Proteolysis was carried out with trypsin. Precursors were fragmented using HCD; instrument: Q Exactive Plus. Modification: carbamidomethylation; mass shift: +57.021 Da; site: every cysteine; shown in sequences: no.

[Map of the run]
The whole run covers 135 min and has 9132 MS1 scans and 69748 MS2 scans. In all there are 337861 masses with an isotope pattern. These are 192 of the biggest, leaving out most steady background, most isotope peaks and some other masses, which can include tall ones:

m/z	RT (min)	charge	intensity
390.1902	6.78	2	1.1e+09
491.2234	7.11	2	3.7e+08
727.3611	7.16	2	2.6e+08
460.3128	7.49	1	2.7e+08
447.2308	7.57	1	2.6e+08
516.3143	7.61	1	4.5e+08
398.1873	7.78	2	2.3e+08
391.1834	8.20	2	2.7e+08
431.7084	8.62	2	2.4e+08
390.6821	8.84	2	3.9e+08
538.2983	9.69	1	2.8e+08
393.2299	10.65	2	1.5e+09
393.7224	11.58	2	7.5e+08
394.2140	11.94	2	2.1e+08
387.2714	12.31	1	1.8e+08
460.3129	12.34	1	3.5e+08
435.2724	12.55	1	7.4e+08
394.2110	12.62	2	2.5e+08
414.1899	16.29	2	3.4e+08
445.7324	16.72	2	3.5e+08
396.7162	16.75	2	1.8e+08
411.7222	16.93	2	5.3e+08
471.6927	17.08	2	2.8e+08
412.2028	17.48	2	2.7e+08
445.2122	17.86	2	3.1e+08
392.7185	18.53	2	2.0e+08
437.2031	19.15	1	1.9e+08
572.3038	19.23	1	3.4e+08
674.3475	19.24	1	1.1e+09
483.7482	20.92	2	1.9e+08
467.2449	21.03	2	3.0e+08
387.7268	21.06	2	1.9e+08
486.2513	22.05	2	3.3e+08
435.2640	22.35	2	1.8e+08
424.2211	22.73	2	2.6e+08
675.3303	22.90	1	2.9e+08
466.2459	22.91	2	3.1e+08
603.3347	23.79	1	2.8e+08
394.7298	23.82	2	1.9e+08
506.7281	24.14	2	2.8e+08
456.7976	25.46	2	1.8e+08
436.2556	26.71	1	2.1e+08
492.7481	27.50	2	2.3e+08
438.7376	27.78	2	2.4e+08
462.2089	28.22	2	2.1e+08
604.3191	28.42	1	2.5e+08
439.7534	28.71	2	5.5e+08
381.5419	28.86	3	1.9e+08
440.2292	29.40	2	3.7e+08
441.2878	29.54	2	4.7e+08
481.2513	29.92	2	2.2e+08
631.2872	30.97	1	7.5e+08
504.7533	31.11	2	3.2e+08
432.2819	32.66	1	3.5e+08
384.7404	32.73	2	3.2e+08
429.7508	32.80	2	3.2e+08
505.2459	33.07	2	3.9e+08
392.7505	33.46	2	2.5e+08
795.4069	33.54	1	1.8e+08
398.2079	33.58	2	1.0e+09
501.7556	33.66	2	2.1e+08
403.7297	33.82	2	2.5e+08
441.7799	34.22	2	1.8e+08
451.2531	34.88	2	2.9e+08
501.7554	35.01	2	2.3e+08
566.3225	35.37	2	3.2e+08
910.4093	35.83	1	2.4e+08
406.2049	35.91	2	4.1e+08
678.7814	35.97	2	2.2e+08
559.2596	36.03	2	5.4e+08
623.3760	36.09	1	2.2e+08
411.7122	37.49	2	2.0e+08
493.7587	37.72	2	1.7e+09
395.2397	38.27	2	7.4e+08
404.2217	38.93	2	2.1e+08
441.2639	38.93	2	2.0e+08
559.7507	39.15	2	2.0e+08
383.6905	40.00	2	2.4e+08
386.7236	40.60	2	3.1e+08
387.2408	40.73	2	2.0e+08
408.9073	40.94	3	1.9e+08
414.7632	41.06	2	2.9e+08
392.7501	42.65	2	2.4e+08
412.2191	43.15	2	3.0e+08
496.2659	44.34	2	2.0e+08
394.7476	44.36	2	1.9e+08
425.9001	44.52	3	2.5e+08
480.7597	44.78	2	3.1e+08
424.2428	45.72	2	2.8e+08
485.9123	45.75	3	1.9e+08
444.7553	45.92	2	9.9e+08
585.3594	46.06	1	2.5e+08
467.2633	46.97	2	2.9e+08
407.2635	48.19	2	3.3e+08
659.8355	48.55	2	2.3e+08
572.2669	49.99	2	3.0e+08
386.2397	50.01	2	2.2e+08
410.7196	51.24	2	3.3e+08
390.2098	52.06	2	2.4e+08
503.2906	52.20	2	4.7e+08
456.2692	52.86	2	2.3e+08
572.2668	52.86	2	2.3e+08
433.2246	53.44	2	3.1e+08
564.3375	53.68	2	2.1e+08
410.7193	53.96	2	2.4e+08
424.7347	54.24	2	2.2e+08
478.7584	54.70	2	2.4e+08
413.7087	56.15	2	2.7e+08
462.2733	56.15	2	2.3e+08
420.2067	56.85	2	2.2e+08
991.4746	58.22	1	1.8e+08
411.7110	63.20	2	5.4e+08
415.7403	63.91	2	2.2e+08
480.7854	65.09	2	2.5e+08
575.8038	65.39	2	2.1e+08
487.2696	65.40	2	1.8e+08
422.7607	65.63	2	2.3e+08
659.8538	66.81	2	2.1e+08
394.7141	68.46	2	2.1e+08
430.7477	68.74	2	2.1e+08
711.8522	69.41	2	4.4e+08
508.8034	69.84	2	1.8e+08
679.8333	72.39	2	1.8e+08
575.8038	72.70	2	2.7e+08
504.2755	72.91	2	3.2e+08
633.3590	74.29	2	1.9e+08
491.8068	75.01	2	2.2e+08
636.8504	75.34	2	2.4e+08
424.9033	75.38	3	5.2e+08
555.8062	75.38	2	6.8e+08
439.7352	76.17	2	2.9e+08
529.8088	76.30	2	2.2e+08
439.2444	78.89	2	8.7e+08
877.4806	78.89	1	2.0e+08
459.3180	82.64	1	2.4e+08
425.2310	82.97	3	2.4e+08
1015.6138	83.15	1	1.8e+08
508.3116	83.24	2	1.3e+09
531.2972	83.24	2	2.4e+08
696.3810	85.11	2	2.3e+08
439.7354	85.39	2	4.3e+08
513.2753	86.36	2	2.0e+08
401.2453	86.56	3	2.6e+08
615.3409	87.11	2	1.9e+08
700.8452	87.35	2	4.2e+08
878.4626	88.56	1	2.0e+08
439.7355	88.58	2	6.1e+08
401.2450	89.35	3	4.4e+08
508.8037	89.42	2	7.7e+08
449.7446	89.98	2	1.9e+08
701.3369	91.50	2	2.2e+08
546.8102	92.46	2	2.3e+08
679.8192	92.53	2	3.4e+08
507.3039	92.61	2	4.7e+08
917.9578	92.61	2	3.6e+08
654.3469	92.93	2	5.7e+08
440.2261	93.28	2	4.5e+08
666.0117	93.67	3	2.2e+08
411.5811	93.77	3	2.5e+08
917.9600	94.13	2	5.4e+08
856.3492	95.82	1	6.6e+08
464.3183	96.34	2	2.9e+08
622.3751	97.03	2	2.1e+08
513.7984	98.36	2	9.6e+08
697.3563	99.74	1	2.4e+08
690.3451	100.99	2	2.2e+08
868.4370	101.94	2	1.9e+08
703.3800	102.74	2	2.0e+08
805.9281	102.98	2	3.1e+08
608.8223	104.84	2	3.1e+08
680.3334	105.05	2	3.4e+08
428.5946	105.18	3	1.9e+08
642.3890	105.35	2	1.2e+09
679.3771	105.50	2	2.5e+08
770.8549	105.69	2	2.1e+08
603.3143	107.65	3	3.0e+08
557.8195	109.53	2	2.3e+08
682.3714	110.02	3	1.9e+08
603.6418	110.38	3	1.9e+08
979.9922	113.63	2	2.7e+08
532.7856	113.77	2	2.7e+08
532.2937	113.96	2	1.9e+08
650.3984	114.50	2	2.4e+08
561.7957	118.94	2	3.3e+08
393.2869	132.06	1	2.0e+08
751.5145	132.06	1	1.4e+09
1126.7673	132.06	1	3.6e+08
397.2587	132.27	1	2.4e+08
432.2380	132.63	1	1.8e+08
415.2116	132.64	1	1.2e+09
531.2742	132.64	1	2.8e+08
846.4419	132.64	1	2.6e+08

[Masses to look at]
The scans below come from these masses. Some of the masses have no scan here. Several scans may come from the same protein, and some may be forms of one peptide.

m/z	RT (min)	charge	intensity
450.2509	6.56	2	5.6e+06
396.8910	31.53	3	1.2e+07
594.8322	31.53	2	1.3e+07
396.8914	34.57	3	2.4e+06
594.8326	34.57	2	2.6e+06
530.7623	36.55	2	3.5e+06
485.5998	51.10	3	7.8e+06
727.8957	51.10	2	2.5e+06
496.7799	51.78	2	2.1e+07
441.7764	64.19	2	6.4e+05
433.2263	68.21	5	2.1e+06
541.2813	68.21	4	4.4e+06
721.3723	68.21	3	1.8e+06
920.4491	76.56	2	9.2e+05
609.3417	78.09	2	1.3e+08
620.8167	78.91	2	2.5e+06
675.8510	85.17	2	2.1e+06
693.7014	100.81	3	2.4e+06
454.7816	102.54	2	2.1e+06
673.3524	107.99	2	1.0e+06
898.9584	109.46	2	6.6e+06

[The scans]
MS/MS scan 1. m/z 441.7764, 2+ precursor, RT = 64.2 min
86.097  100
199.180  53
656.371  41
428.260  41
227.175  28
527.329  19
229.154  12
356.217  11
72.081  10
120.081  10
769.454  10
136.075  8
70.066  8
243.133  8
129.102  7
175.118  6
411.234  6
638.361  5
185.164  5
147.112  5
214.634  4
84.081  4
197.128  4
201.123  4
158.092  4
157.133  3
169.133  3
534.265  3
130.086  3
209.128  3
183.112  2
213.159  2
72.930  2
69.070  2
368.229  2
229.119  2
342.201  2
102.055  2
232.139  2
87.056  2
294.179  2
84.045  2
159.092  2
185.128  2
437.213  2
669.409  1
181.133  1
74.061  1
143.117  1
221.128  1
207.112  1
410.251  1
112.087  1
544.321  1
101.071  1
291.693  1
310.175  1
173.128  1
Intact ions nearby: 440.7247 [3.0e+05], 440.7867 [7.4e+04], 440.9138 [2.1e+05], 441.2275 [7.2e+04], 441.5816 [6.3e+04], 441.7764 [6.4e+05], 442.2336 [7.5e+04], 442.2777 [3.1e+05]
Candidate: ILEVPVGR, probability 90%
Interpreted peaks: Imm-P (70.066) | Imm-V (72.081) | Imm-E-H2O (84.045) | Imm-L/I (86.097) | Imm-E (102.055) | Imm-R-NH3 (112.087) | y1-NH3 (158.092) | VP-CO internal (169.133) | y1 (175.118) | VP internal (197.128) | a2 (199.180) | EV-CO internal (201.123) | y4 2+ (214.634) | b2 (227.175) | EV internal (229.119) | y2 (232.139) | LE internal (243.133) | LEV internal (342.201) | b3 (356.217) | y4-H2O (410.251) | y4-NH3 (411.234) | y4 (428.260) | y5 (527.329) | y6-H2O (638.361) | y6 (656.371) | y7 (769.454)

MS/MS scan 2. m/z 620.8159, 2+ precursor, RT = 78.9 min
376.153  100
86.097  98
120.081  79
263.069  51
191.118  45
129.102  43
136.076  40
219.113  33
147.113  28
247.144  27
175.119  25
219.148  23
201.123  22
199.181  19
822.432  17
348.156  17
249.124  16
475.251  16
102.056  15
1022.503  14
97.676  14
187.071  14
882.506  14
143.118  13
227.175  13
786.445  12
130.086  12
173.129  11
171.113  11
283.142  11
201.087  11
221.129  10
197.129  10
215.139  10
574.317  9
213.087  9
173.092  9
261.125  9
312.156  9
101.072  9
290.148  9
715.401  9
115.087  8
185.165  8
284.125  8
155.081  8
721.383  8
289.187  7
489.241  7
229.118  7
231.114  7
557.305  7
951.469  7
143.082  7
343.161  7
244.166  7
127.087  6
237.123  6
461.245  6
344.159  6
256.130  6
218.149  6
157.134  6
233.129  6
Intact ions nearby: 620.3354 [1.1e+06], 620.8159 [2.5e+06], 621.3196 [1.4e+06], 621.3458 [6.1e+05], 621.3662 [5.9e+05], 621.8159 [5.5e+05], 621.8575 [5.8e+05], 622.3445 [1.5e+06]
Candidate: AFAETFVADAAK, probability 99%
Interpreted peaks: Imm-E (102.056) | Imm-F (120.081) | y1-H2O (129.102) | y1-NH3 (130.086) | y1 (147.113) | a2 (191.118) | y2-NH3 (201.123) | y2 (218.149) | b2 (219.113) | y3 (289.187) | b3 (290.148) | FAE internal (348.156) | y5 (475.251) | y6 (574.317) | y7 (721.383) | y8 (822.432) | y9 (951.469) | y10 (1022.503)

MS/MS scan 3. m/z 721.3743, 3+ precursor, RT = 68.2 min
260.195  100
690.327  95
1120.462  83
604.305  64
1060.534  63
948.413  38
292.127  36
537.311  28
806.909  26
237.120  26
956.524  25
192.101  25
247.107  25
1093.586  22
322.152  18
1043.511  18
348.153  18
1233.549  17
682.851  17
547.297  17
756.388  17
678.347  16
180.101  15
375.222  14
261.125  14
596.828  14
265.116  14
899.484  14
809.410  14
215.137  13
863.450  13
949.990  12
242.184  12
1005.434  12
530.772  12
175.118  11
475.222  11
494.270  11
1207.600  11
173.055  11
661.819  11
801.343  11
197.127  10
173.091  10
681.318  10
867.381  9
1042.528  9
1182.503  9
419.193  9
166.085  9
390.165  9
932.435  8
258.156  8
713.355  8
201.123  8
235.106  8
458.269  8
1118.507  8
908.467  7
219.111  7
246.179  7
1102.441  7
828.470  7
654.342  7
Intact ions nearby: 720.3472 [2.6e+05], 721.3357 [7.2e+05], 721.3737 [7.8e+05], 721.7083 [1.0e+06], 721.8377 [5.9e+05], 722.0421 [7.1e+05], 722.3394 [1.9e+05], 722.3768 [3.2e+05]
Candidate: YTTALTFGN(deam)VHGAYKPGHVK, probability 98%
Interpreted peaks: a2 (237.120) | y2 (246.179) | b2-H2O (247.107) | b2 (265.116) | GAY internal (292.127) | b3-H2O (348.153) | b4-H2O (419.193) | y5 (537.311) | y10 2+ (547.297) | y11 2+ (596.828) | y12 2+ (654.342) | y13 2+ (682.851) | y14 2+ (756.388) | y15 2+ (806.909) | y7 (828.470) | y16 2+ (863.450) | y9 (956.524) | y10 (1093.586)

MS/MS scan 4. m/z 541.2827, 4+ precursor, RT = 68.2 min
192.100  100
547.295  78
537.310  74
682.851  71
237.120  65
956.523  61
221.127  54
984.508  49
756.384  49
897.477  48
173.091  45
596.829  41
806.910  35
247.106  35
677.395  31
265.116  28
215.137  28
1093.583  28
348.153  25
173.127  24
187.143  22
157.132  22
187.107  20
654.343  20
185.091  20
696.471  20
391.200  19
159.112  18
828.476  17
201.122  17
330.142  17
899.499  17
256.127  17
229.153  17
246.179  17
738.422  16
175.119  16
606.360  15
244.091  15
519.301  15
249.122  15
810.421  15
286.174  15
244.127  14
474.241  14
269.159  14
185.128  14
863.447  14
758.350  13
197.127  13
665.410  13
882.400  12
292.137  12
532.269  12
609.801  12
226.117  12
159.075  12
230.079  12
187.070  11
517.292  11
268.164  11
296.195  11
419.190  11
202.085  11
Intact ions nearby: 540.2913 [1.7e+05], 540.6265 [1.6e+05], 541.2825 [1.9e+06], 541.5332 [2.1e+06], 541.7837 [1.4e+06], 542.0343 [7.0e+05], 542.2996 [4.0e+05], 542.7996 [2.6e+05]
The same neutral mass as scan 3, in a different charge state and at about the same time. The peaks in common include scan 3's y10, y10 2+, y11 2+, y12 2+, y13 2+, y14 2+, y15 2+ and y16 2+.
Candidate: YTTALTFGN(deam)VHGAYKPGHVK, probability 98%
Interpreted peaks: AL-CO internal (157.132) | TA internal (173.091) | AL internal (185.128) | LT-CO internal (187.143) | LT-H2O internal (197.127) | LT internal (215.137) | TF-CO internal (221.127) | y2-NH3 (229.153) | a2 (237.120) | y2 (246.179) | b2-H2O (247.106) | TF internal (249.122) | b2 (265.116) | TAL-H2O internal (268.164) | y5 2+ (269.159) | TAL internal (286.174) | PGH internal (292.137) | b3-H2O (348.153) | b4-H2O (419.190) | b5-H2O (532.269) | y5 (537.310) | y10 2+ (547.295) | y11 2+ (596.829) | y12 2+ (654.343) | y6 (665.410) | y13 2+ (682.851) | y14 2+ (756.384) | y15 2+ (806.910) | y16 2+ (863.447) | y8 (899.499) | y9 (956.523) | y10 (1093.583)

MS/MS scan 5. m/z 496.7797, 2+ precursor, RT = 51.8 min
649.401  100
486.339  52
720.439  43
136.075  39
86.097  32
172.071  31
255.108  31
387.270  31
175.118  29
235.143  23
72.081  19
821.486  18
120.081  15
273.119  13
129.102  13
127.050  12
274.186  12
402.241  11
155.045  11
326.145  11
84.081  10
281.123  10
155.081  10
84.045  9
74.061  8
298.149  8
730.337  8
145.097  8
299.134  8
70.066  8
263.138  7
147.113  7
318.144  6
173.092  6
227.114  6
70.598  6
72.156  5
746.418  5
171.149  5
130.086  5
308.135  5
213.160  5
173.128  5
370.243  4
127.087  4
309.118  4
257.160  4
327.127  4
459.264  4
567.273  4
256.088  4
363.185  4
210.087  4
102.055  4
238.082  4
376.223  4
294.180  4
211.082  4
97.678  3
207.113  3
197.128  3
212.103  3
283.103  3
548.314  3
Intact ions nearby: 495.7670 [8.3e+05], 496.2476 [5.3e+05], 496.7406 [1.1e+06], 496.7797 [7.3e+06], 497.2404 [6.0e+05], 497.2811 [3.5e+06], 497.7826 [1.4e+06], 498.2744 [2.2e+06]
Candidate: GNTAYVLVR, probability 99%
Interpreted peaks: Imm-V (72.081) | Imm-T (74.061) | Imm-L/I (86.097) | Imm-Y (136.075) | TA-CO internal (145.097) | b2-NH3 (155.045) | TA-H2O internal (155.081) | b2 (172.071) | TA internal (173.092) | y1 (175.118) | VL internal (213.160) | YV-CO internal (235.143) | b3-H2O (255.108) | y2-NH3 (257.160) | YV internal (263.138) | b3 (273.119) | y2 (274.186) | b4-H2O (326.145) | b4-NH3 (327.127) | y3-NH3 (370.243) | YVL internal (376.223) | y3 (387.270) | y7-H2O 2+ (402.241) | y8-H2O 2+ (459.264) | y4 (486.339) | y5 (649.401) | y6 (720.439) | y7 (821.486)

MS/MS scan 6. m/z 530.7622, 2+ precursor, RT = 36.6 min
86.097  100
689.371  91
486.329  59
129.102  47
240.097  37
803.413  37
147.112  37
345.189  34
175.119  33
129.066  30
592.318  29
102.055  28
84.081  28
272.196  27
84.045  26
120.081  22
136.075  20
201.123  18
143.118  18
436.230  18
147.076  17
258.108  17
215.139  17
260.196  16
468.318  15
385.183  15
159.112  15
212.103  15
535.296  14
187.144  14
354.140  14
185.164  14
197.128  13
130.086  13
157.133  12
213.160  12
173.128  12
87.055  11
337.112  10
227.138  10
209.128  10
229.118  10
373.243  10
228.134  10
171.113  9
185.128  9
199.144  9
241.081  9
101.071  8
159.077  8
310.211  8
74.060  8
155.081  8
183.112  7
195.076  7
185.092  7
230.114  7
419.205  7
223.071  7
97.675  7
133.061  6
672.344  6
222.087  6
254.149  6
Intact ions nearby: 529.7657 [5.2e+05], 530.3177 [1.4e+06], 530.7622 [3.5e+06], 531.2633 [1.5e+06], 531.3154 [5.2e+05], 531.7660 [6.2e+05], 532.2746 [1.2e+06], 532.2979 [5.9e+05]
Candidate: EQNPGVNFR, probability 99%
Interpreted peaks: Imm-E-H2O (84.045) | Imm-N (87.055) | Imm-Q (101.071) | a1 (102.055) | Imm-F (120.081) | y1 (175.119) | a2 (230.114) | b2-H2O (240.097) | b2-NH3 (241.081) | PGV internal (254.149) | b2 (258.108) | y6 2+ (345.189) | b3-H2O (354.140) | y3-NH3 (419.205) | y3 (436.230) | y4 (535.296) | y5 (592.318) | y6-NH3 (672.344) | y6 (689.371) | y7 (803.413)

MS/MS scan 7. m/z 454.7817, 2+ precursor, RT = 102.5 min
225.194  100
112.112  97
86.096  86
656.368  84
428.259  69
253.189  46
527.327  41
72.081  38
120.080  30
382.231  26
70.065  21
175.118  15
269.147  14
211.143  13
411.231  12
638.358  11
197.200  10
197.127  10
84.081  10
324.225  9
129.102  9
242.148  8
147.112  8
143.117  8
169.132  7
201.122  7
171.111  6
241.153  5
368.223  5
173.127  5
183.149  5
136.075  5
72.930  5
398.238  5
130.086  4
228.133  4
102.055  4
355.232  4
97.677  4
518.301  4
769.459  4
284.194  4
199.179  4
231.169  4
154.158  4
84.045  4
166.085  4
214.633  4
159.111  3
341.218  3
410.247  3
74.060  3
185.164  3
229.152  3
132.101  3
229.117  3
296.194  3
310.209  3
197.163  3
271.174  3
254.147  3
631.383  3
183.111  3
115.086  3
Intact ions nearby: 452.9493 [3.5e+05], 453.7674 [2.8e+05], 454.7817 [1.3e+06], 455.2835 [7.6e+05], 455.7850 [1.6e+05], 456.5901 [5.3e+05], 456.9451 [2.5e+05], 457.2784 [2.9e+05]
Against scan 1, this peptide measures about 26.01 Da heavier. Recurring here: scan 1's y1, y4, y4 2+, y5, y6 and y7. Shifted by that mass: scan 1's b2 to 253.189, b3 to 382.231.
Candidate: (+26)-ILEVPVGR, probability 85%; else another sequence or form, probability 15%
Interpreted peaks: Imm-P (70.065) | Imm-V (72.081) | Imm-E-H2O (84.045) | Imm-L/I (86.096) | Imm-E (102.055) | a1 (112.112) | VP-CO internal (169.132) | y1 (175.118) | VP internal (197.127) | EV-CO internal (201.122) | y4 2+ (214.633) | a2 (225.194) | EV internal (229.117) | b2 (253.189) | PVG internal (254.147) | VPV internal (296.194) | b3 (382.231) | y4-H2O (410.247) | y4-NH3 (411.231) | y4 (428.259) | y5 (527.327) | y6-H2O (638.358) | y6 (656.368) | y7 (769.459)

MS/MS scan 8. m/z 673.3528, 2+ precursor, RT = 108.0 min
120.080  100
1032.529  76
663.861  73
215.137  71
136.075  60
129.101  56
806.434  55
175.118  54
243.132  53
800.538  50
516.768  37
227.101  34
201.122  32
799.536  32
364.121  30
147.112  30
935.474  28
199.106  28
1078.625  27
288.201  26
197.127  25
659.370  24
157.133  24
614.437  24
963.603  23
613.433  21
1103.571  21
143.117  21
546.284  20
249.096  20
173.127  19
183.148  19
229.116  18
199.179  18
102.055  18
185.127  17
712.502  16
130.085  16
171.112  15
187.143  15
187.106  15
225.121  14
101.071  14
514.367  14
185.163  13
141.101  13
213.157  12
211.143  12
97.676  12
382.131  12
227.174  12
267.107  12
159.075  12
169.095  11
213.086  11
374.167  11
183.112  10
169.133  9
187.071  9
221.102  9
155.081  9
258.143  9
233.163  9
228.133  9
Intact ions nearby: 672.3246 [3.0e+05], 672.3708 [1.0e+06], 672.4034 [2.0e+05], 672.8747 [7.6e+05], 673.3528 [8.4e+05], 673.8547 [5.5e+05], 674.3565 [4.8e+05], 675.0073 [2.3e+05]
Candidate: ELAPEFLEELR, probability 99%
Interpreted peaks: a1 (102.055) | Imm-F (120.080) | y1 (175.118) | a2 (215.137) | b2-H2O (225.121) | b2 (243.132) | y2 (288.201) | PEF internal (374.167) | y8 2+ (516.768) | y4 (546.284) | y5 (659.370) | y6 (806.434) | y7 (935.474) | y8 (1032.529) | y9 (1103.571)

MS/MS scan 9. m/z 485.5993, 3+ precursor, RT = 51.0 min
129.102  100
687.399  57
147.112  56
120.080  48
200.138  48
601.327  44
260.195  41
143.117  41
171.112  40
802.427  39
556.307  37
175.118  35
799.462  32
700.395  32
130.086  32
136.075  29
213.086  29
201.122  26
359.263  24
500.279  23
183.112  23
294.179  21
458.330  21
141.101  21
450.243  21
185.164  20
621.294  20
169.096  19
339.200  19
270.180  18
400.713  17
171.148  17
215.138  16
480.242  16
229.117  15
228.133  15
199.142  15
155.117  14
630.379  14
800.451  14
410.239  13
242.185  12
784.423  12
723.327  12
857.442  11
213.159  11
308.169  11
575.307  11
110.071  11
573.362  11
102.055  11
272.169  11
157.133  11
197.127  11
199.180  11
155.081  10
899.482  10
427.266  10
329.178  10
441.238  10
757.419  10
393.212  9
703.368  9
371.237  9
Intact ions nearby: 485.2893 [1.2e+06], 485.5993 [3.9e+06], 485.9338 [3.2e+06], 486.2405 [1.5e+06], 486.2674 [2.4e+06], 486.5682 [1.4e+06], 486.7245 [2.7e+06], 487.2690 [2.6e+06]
Candidate: NLKAEPDGGDVVLK, probability 99%
Interpreted peaks: Imm-E (102.055) | y1-H2O (129.102) | y1-NH3 (130.086) | y1 (147.112) | a2 (200.138) | b2 (228.133) | y2-H2O (242.185) | y2 (260.195) | KAE internal (329.178) | b3-NH3 (339.200) | y3 (359.263) | b4-NH3 (410.239) | b4 (427.266) | y9-H2O 2+ (441.238) | y9 2+ (450.243) | y4 (458.330) | b5 (556.307) | y5 (573.362) | y6 (630.379) | y7 (687.399) | y8-H2O (784.423) | y8 (802.427) | y9 (899.482)

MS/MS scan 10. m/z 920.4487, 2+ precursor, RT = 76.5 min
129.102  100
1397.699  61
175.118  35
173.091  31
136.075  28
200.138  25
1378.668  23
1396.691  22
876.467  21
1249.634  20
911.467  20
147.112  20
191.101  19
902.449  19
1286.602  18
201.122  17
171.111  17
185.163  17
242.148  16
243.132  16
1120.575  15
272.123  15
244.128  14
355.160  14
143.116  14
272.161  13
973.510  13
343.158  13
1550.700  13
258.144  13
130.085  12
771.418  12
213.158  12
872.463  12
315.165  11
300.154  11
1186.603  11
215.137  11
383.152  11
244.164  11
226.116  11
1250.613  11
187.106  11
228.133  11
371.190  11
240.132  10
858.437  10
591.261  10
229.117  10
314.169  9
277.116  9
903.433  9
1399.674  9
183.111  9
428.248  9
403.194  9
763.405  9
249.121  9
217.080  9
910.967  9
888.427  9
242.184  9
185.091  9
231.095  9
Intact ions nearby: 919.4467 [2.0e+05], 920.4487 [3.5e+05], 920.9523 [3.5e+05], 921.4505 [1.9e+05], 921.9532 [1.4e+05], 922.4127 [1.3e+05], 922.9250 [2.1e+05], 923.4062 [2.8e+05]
Candidate: IKEGLTETTFEEDGVAT, probability 99%
Interpreted peaks: y2-H2O (173.091) | y2 (191.101) | b2 (242.184) | y3-H2O (272.161) | b4 (428.248) | y6 (591.261) | b7 (771.418) | b8 (872.463) | b9 (973.510) | b10 (1120.575) | b11 (1249.634) | b12 (1378.668) | b14 (1550.700)

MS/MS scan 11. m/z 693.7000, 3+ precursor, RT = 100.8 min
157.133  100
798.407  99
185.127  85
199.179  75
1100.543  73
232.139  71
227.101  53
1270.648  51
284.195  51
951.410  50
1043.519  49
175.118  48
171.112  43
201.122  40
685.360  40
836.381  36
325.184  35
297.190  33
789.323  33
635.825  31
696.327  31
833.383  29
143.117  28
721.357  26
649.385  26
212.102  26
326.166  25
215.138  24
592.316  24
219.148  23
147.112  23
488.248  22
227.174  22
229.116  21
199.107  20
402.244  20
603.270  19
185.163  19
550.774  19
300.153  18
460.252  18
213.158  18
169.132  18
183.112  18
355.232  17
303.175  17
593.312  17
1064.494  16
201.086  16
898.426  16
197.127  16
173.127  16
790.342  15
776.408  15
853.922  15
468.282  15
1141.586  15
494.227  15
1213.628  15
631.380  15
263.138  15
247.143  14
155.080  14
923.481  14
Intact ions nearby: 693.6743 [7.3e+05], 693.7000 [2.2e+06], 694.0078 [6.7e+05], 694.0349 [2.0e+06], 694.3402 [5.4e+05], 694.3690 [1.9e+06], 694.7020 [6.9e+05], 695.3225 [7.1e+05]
Candidate: AIVAEPEVGLGPLHTTFDGR, probability 99%
Interpreted peaks: VA-CO internal (143.117) | GP internal (155.080) | a2 (157.133) | VA internal (171.112) | y1 (175.118) | b2 (185.127) | IV-CO internal (185.163) | EP-CO internal (199.107) | AE internal (201.086) | EV-CO internal (201.122) | IV internal (213.158) | EP internal (227.101) | EV internal (229.116) | y2 (232.139) | b3 (284.195) | VAE internal (300.153) | GLGP internal (325.184) | PEV internal (326.166) | b4 (355.232) | y10 2+ (550.774) | y12 2+ (635.825) | y13 2+ (685.360) | y6 (696.327) | y15 2+ (798.407) | y7 (833.383) | y16-H2O 2+ (853.922) | y9 (1043.519) | y10 (1100.543) | y11 (1213.628) | y12 (1270.648)

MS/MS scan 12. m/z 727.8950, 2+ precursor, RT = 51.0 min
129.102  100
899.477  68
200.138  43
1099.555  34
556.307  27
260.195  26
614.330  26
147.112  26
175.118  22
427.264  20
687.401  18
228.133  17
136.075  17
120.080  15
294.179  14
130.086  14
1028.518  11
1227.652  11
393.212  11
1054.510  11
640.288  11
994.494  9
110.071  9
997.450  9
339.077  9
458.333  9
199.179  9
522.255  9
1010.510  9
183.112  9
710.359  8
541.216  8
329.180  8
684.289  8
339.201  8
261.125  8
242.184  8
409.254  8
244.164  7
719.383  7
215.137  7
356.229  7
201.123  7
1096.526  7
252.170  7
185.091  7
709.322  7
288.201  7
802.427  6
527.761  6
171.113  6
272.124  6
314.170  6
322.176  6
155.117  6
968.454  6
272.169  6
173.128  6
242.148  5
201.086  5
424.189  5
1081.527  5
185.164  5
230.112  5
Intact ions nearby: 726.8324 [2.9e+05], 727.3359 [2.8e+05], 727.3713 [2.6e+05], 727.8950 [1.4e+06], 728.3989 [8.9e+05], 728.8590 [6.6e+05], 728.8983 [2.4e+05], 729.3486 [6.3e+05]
Same neutral mass as scan 9, in a different charge state and at about the same time. Recurring here: that scan's b4, b5, y1, y2, y4, y7, y8 and y9.
Candidate: NLKAEPDGGDVVLK, probability 99%
Interpreted peaks: y1-H2O (129.102) | y1-NH3 (130.086) | y1 (147.112) | a2 (200.138) | AE internal (201.086) | b2 (228.133) | y2-H2O (242.184) | y2 (260.195) | GDV internal (272.124) | DVV internal (314.170) | KAE internal (329.180) | b3-NH3 (339.201) | b3 (356.229) | b4-H2O (409.254) | b4 (427.264) | y4 (458.333) | b5 (556.307) | y12 2+ (614.330) | y7 (687.401) | precursor-NH3 2+ (719.383) | y8 (802.427) | y9 (899.477) | b10 (997.450) | y10-H2O (1010.510) | y10 (1028.518) | b11 (1096.526) | y11 (1099.555) | y12 (1227.652)

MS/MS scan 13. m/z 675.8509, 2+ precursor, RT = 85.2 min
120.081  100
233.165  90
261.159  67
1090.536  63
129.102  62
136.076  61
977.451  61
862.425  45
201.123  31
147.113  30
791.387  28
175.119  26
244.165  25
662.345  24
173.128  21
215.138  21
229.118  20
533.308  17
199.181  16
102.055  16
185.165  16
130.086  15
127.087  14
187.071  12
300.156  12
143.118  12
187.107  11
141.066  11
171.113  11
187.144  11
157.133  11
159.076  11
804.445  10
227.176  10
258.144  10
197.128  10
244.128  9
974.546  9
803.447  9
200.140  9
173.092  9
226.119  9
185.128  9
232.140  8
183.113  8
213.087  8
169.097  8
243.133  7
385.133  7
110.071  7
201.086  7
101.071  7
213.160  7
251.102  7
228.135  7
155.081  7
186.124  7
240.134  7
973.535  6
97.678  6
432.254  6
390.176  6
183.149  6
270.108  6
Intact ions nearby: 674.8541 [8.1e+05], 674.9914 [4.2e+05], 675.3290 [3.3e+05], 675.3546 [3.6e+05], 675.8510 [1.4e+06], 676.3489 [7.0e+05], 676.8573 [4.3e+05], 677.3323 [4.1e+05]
Candidate: FLLDAEETTVGR, probability 99%
Interpreted peaks: Imm-E (102.055) | Imm-F (120.081) | DA-CO internal (159.076) | AE-CO internal (173.092) | TV-CO internal (173.128) | y1 (175.119) | TV-H2O internal (183.113) | DA internal (187.071) | LL-CO internal (199.181) | AE internal (201.086) | TV internal (201.123) | LL internal (227.176) | LD internal (229.118) | y2 (232.140) | a2 (233.165) | TVG-H2O internal (240.134) | TVG internal (258.144) | b2 (261.159) | LDA internal (300.156) | y4 (432.254) | y5 (533.308) | y6 (662.345) | y7 (791.387) | y8 (862.425) | y9 (977.451) | y10 (1090.536)

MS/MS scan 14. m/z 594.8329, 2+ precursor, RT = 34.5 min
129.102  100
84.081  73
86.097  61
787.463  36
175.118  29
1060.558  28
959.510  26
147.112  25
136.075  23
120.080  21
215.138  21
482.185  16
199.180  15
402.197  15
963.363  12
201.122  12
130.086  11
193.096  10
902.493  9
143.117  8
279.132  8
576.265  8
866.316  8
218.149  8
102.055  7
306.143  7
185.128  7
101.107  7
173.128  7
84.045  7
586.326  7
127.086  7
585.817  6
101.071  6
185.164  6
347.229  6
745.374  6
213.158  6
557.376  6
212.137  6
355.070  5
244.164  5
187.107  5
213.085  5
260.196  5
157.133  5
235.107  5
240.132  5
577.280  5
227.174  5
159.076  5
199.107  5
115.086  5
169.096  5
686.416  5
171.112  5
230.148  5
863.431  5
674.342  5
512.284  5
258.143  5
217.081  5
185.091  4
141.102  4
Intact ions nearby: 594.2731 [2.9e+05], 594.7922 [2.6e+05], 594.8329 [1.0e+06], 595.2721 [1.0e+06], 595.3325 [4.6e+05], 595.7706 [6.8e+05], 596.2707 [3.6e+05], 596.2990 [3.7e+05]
Candidate: KTGDTEVVLAR, probability 99%
Interpreted peaks: Imm-E-H2O (84.045) | Imm-K-NH3 (84.081) | Imm-L/I (86.097) | a1 (101.107) | Imm-E (102.055) | y1 (175.118) | b2-H2O (212.137) | b2 (230.148) | b4 (402.197) | y5 (557.376) | y6 (686.416) | y7 (787.463) | y8 (902.493) | y9 (959.510) | y10 (1060.558)

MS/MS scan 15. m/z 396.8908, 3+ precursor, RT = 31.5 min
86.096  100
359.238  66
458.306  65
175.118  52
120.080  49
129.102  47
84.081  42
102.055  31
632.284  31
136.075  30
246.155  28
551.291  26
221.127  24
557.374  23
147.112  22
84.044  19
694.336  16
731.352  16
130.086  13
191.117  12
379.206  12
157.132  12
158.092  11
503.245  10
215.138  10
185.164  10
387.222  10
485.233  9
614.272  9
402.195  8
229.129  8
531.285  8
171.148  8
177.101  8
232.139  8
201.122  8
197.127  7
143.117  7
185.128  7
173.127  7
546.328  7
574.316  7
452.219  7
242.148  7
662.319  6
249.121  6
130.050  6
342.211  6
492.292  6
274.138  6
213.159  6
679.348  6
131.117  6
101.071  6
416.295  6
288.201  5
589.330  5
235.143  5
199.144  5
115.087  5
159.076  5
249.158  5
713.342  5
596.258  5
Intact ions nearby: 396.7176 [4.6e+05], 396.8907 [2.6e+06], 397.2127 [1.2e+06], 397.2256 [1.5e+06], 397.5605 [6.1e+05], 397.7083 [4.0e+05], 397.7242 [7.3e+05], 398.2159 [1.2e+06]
The same neutral mass as scan 14, at another charge, but 3 min earlier. Shared peaks include that scan's b4, y1 and y5.
Candidate: KTGDTEVVLAR, probability 99%
Interpreted peaks: Imm-E-H2O (84.044) | Imm-K-NH3 (84.081) | Imm-L/I (86.096) | Imm-E (102.055) | LA-CO internal (157.132) | y1-NH3 (158.092) | TG internal (159.076) | VV-CO internal (171.148) | y1 (175.118) | LA internal (185.128) | VL-CO internal (185.164) | VV internal (199.144) | VL internal (213.159) | y2-NH3 (229.129) | y2 (246.155) | y3-NH3 (342.211) | y3 (359.238) | b4 (402.195) | y4 (458.306) | b5-H2O (485.233) | b5 (503.245) | y5 (557.374) | b6-H2O (614.272) | b6 (632.284) | b7-H2O (713.342) | b7 (731.352)

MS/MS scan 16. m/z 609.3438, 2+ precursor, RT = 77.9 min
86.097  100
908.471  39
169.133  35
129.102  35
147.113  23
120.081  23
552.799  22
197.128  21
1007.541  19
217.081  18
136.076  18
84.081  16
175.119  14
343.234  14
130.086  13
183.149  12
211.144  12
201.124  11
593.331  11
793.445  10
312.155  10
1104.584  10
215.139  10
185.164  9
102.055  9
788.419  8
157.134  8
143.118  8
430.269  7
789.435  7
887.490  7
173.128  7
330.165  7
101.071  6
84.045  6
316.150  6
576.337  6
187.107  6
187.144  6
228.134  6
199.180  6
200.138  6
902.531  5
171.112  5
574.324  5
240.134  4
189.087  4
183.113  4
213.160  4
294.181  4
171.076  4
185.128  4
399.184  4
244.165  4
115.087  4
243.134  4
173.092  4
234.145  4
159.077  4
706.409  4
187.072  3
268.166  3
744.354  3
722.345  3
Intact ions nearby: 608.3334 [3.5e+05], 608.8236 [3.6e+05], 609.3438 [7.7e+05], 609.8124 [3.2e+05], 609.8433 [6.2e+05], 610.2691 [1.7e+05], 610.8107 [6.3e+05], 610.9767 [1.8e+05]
Candidate: IPVDSIYSPVK, probability 99%
Interpreted peaks: Imm-K-NH3 (84.081) | Imm-L/I (86.097) | y1-H2O (129.102) | y1-NH3 (130.086) | Imm-Y (136.076) | y1 (147.113) | PV-CO internal (169.133) | SI-CO internal (173.128) | SI-H2O internal (183.113) | a2 (183.149) | PV internal (197.128) | SI internal (201.124) | b2 (211.144) | PVD internal (312.155) | DSI internal (316.150) | y3 (343.234) | PVDS internal (399.184) | y4 (430.269) | y10 2+ (552.799) | y5 (593.331) | y6 (706.409) | b7 (788.419) | y7 (793.445) | y8 (908.471) | y9 (1007.541) | y10 (1104.584)

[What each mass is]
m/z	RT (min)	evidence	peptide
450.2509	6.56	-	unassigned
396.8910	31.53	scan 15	KTGDTEVVLAR
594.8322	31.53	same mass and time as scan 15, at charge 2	KTGDTEVVLAR
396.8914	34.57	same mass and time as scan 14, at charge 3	KTGDTEVVLAR
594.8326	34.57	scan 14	KTGDTEVVLAR
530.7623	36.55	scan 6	EQNPGVNFR
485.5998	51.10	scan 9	NLKAEPDGGDVVLK
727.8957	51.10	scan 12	NLKAEPDGGDVVLK
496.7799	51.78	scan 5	GNTAYVLVR
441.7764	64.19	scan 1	ILEVPVGR
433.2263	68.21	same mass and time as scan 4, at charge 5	YTTALTFGN(deam)VHGAYKPGHVK
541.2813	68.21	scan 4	YTTALTFGN(deam)VHGAYKPGHVK
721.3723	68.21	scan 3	YTTALTFGN(deam)VHGAYKPGHVK
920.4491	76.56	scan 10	IKEGLTETTFEEDGVAT
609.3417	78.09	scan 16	IPVDSIYSPVK
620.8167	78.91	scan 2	AFAETFVADAAK
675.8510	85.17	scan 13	FLLDAEETTVGR
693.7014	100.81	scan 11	AIVAEPEVGLGPLHTTFDGR
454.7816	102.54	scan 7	(+26)-ILEVPVGR
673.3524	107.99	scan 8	ELAPEFLEELR
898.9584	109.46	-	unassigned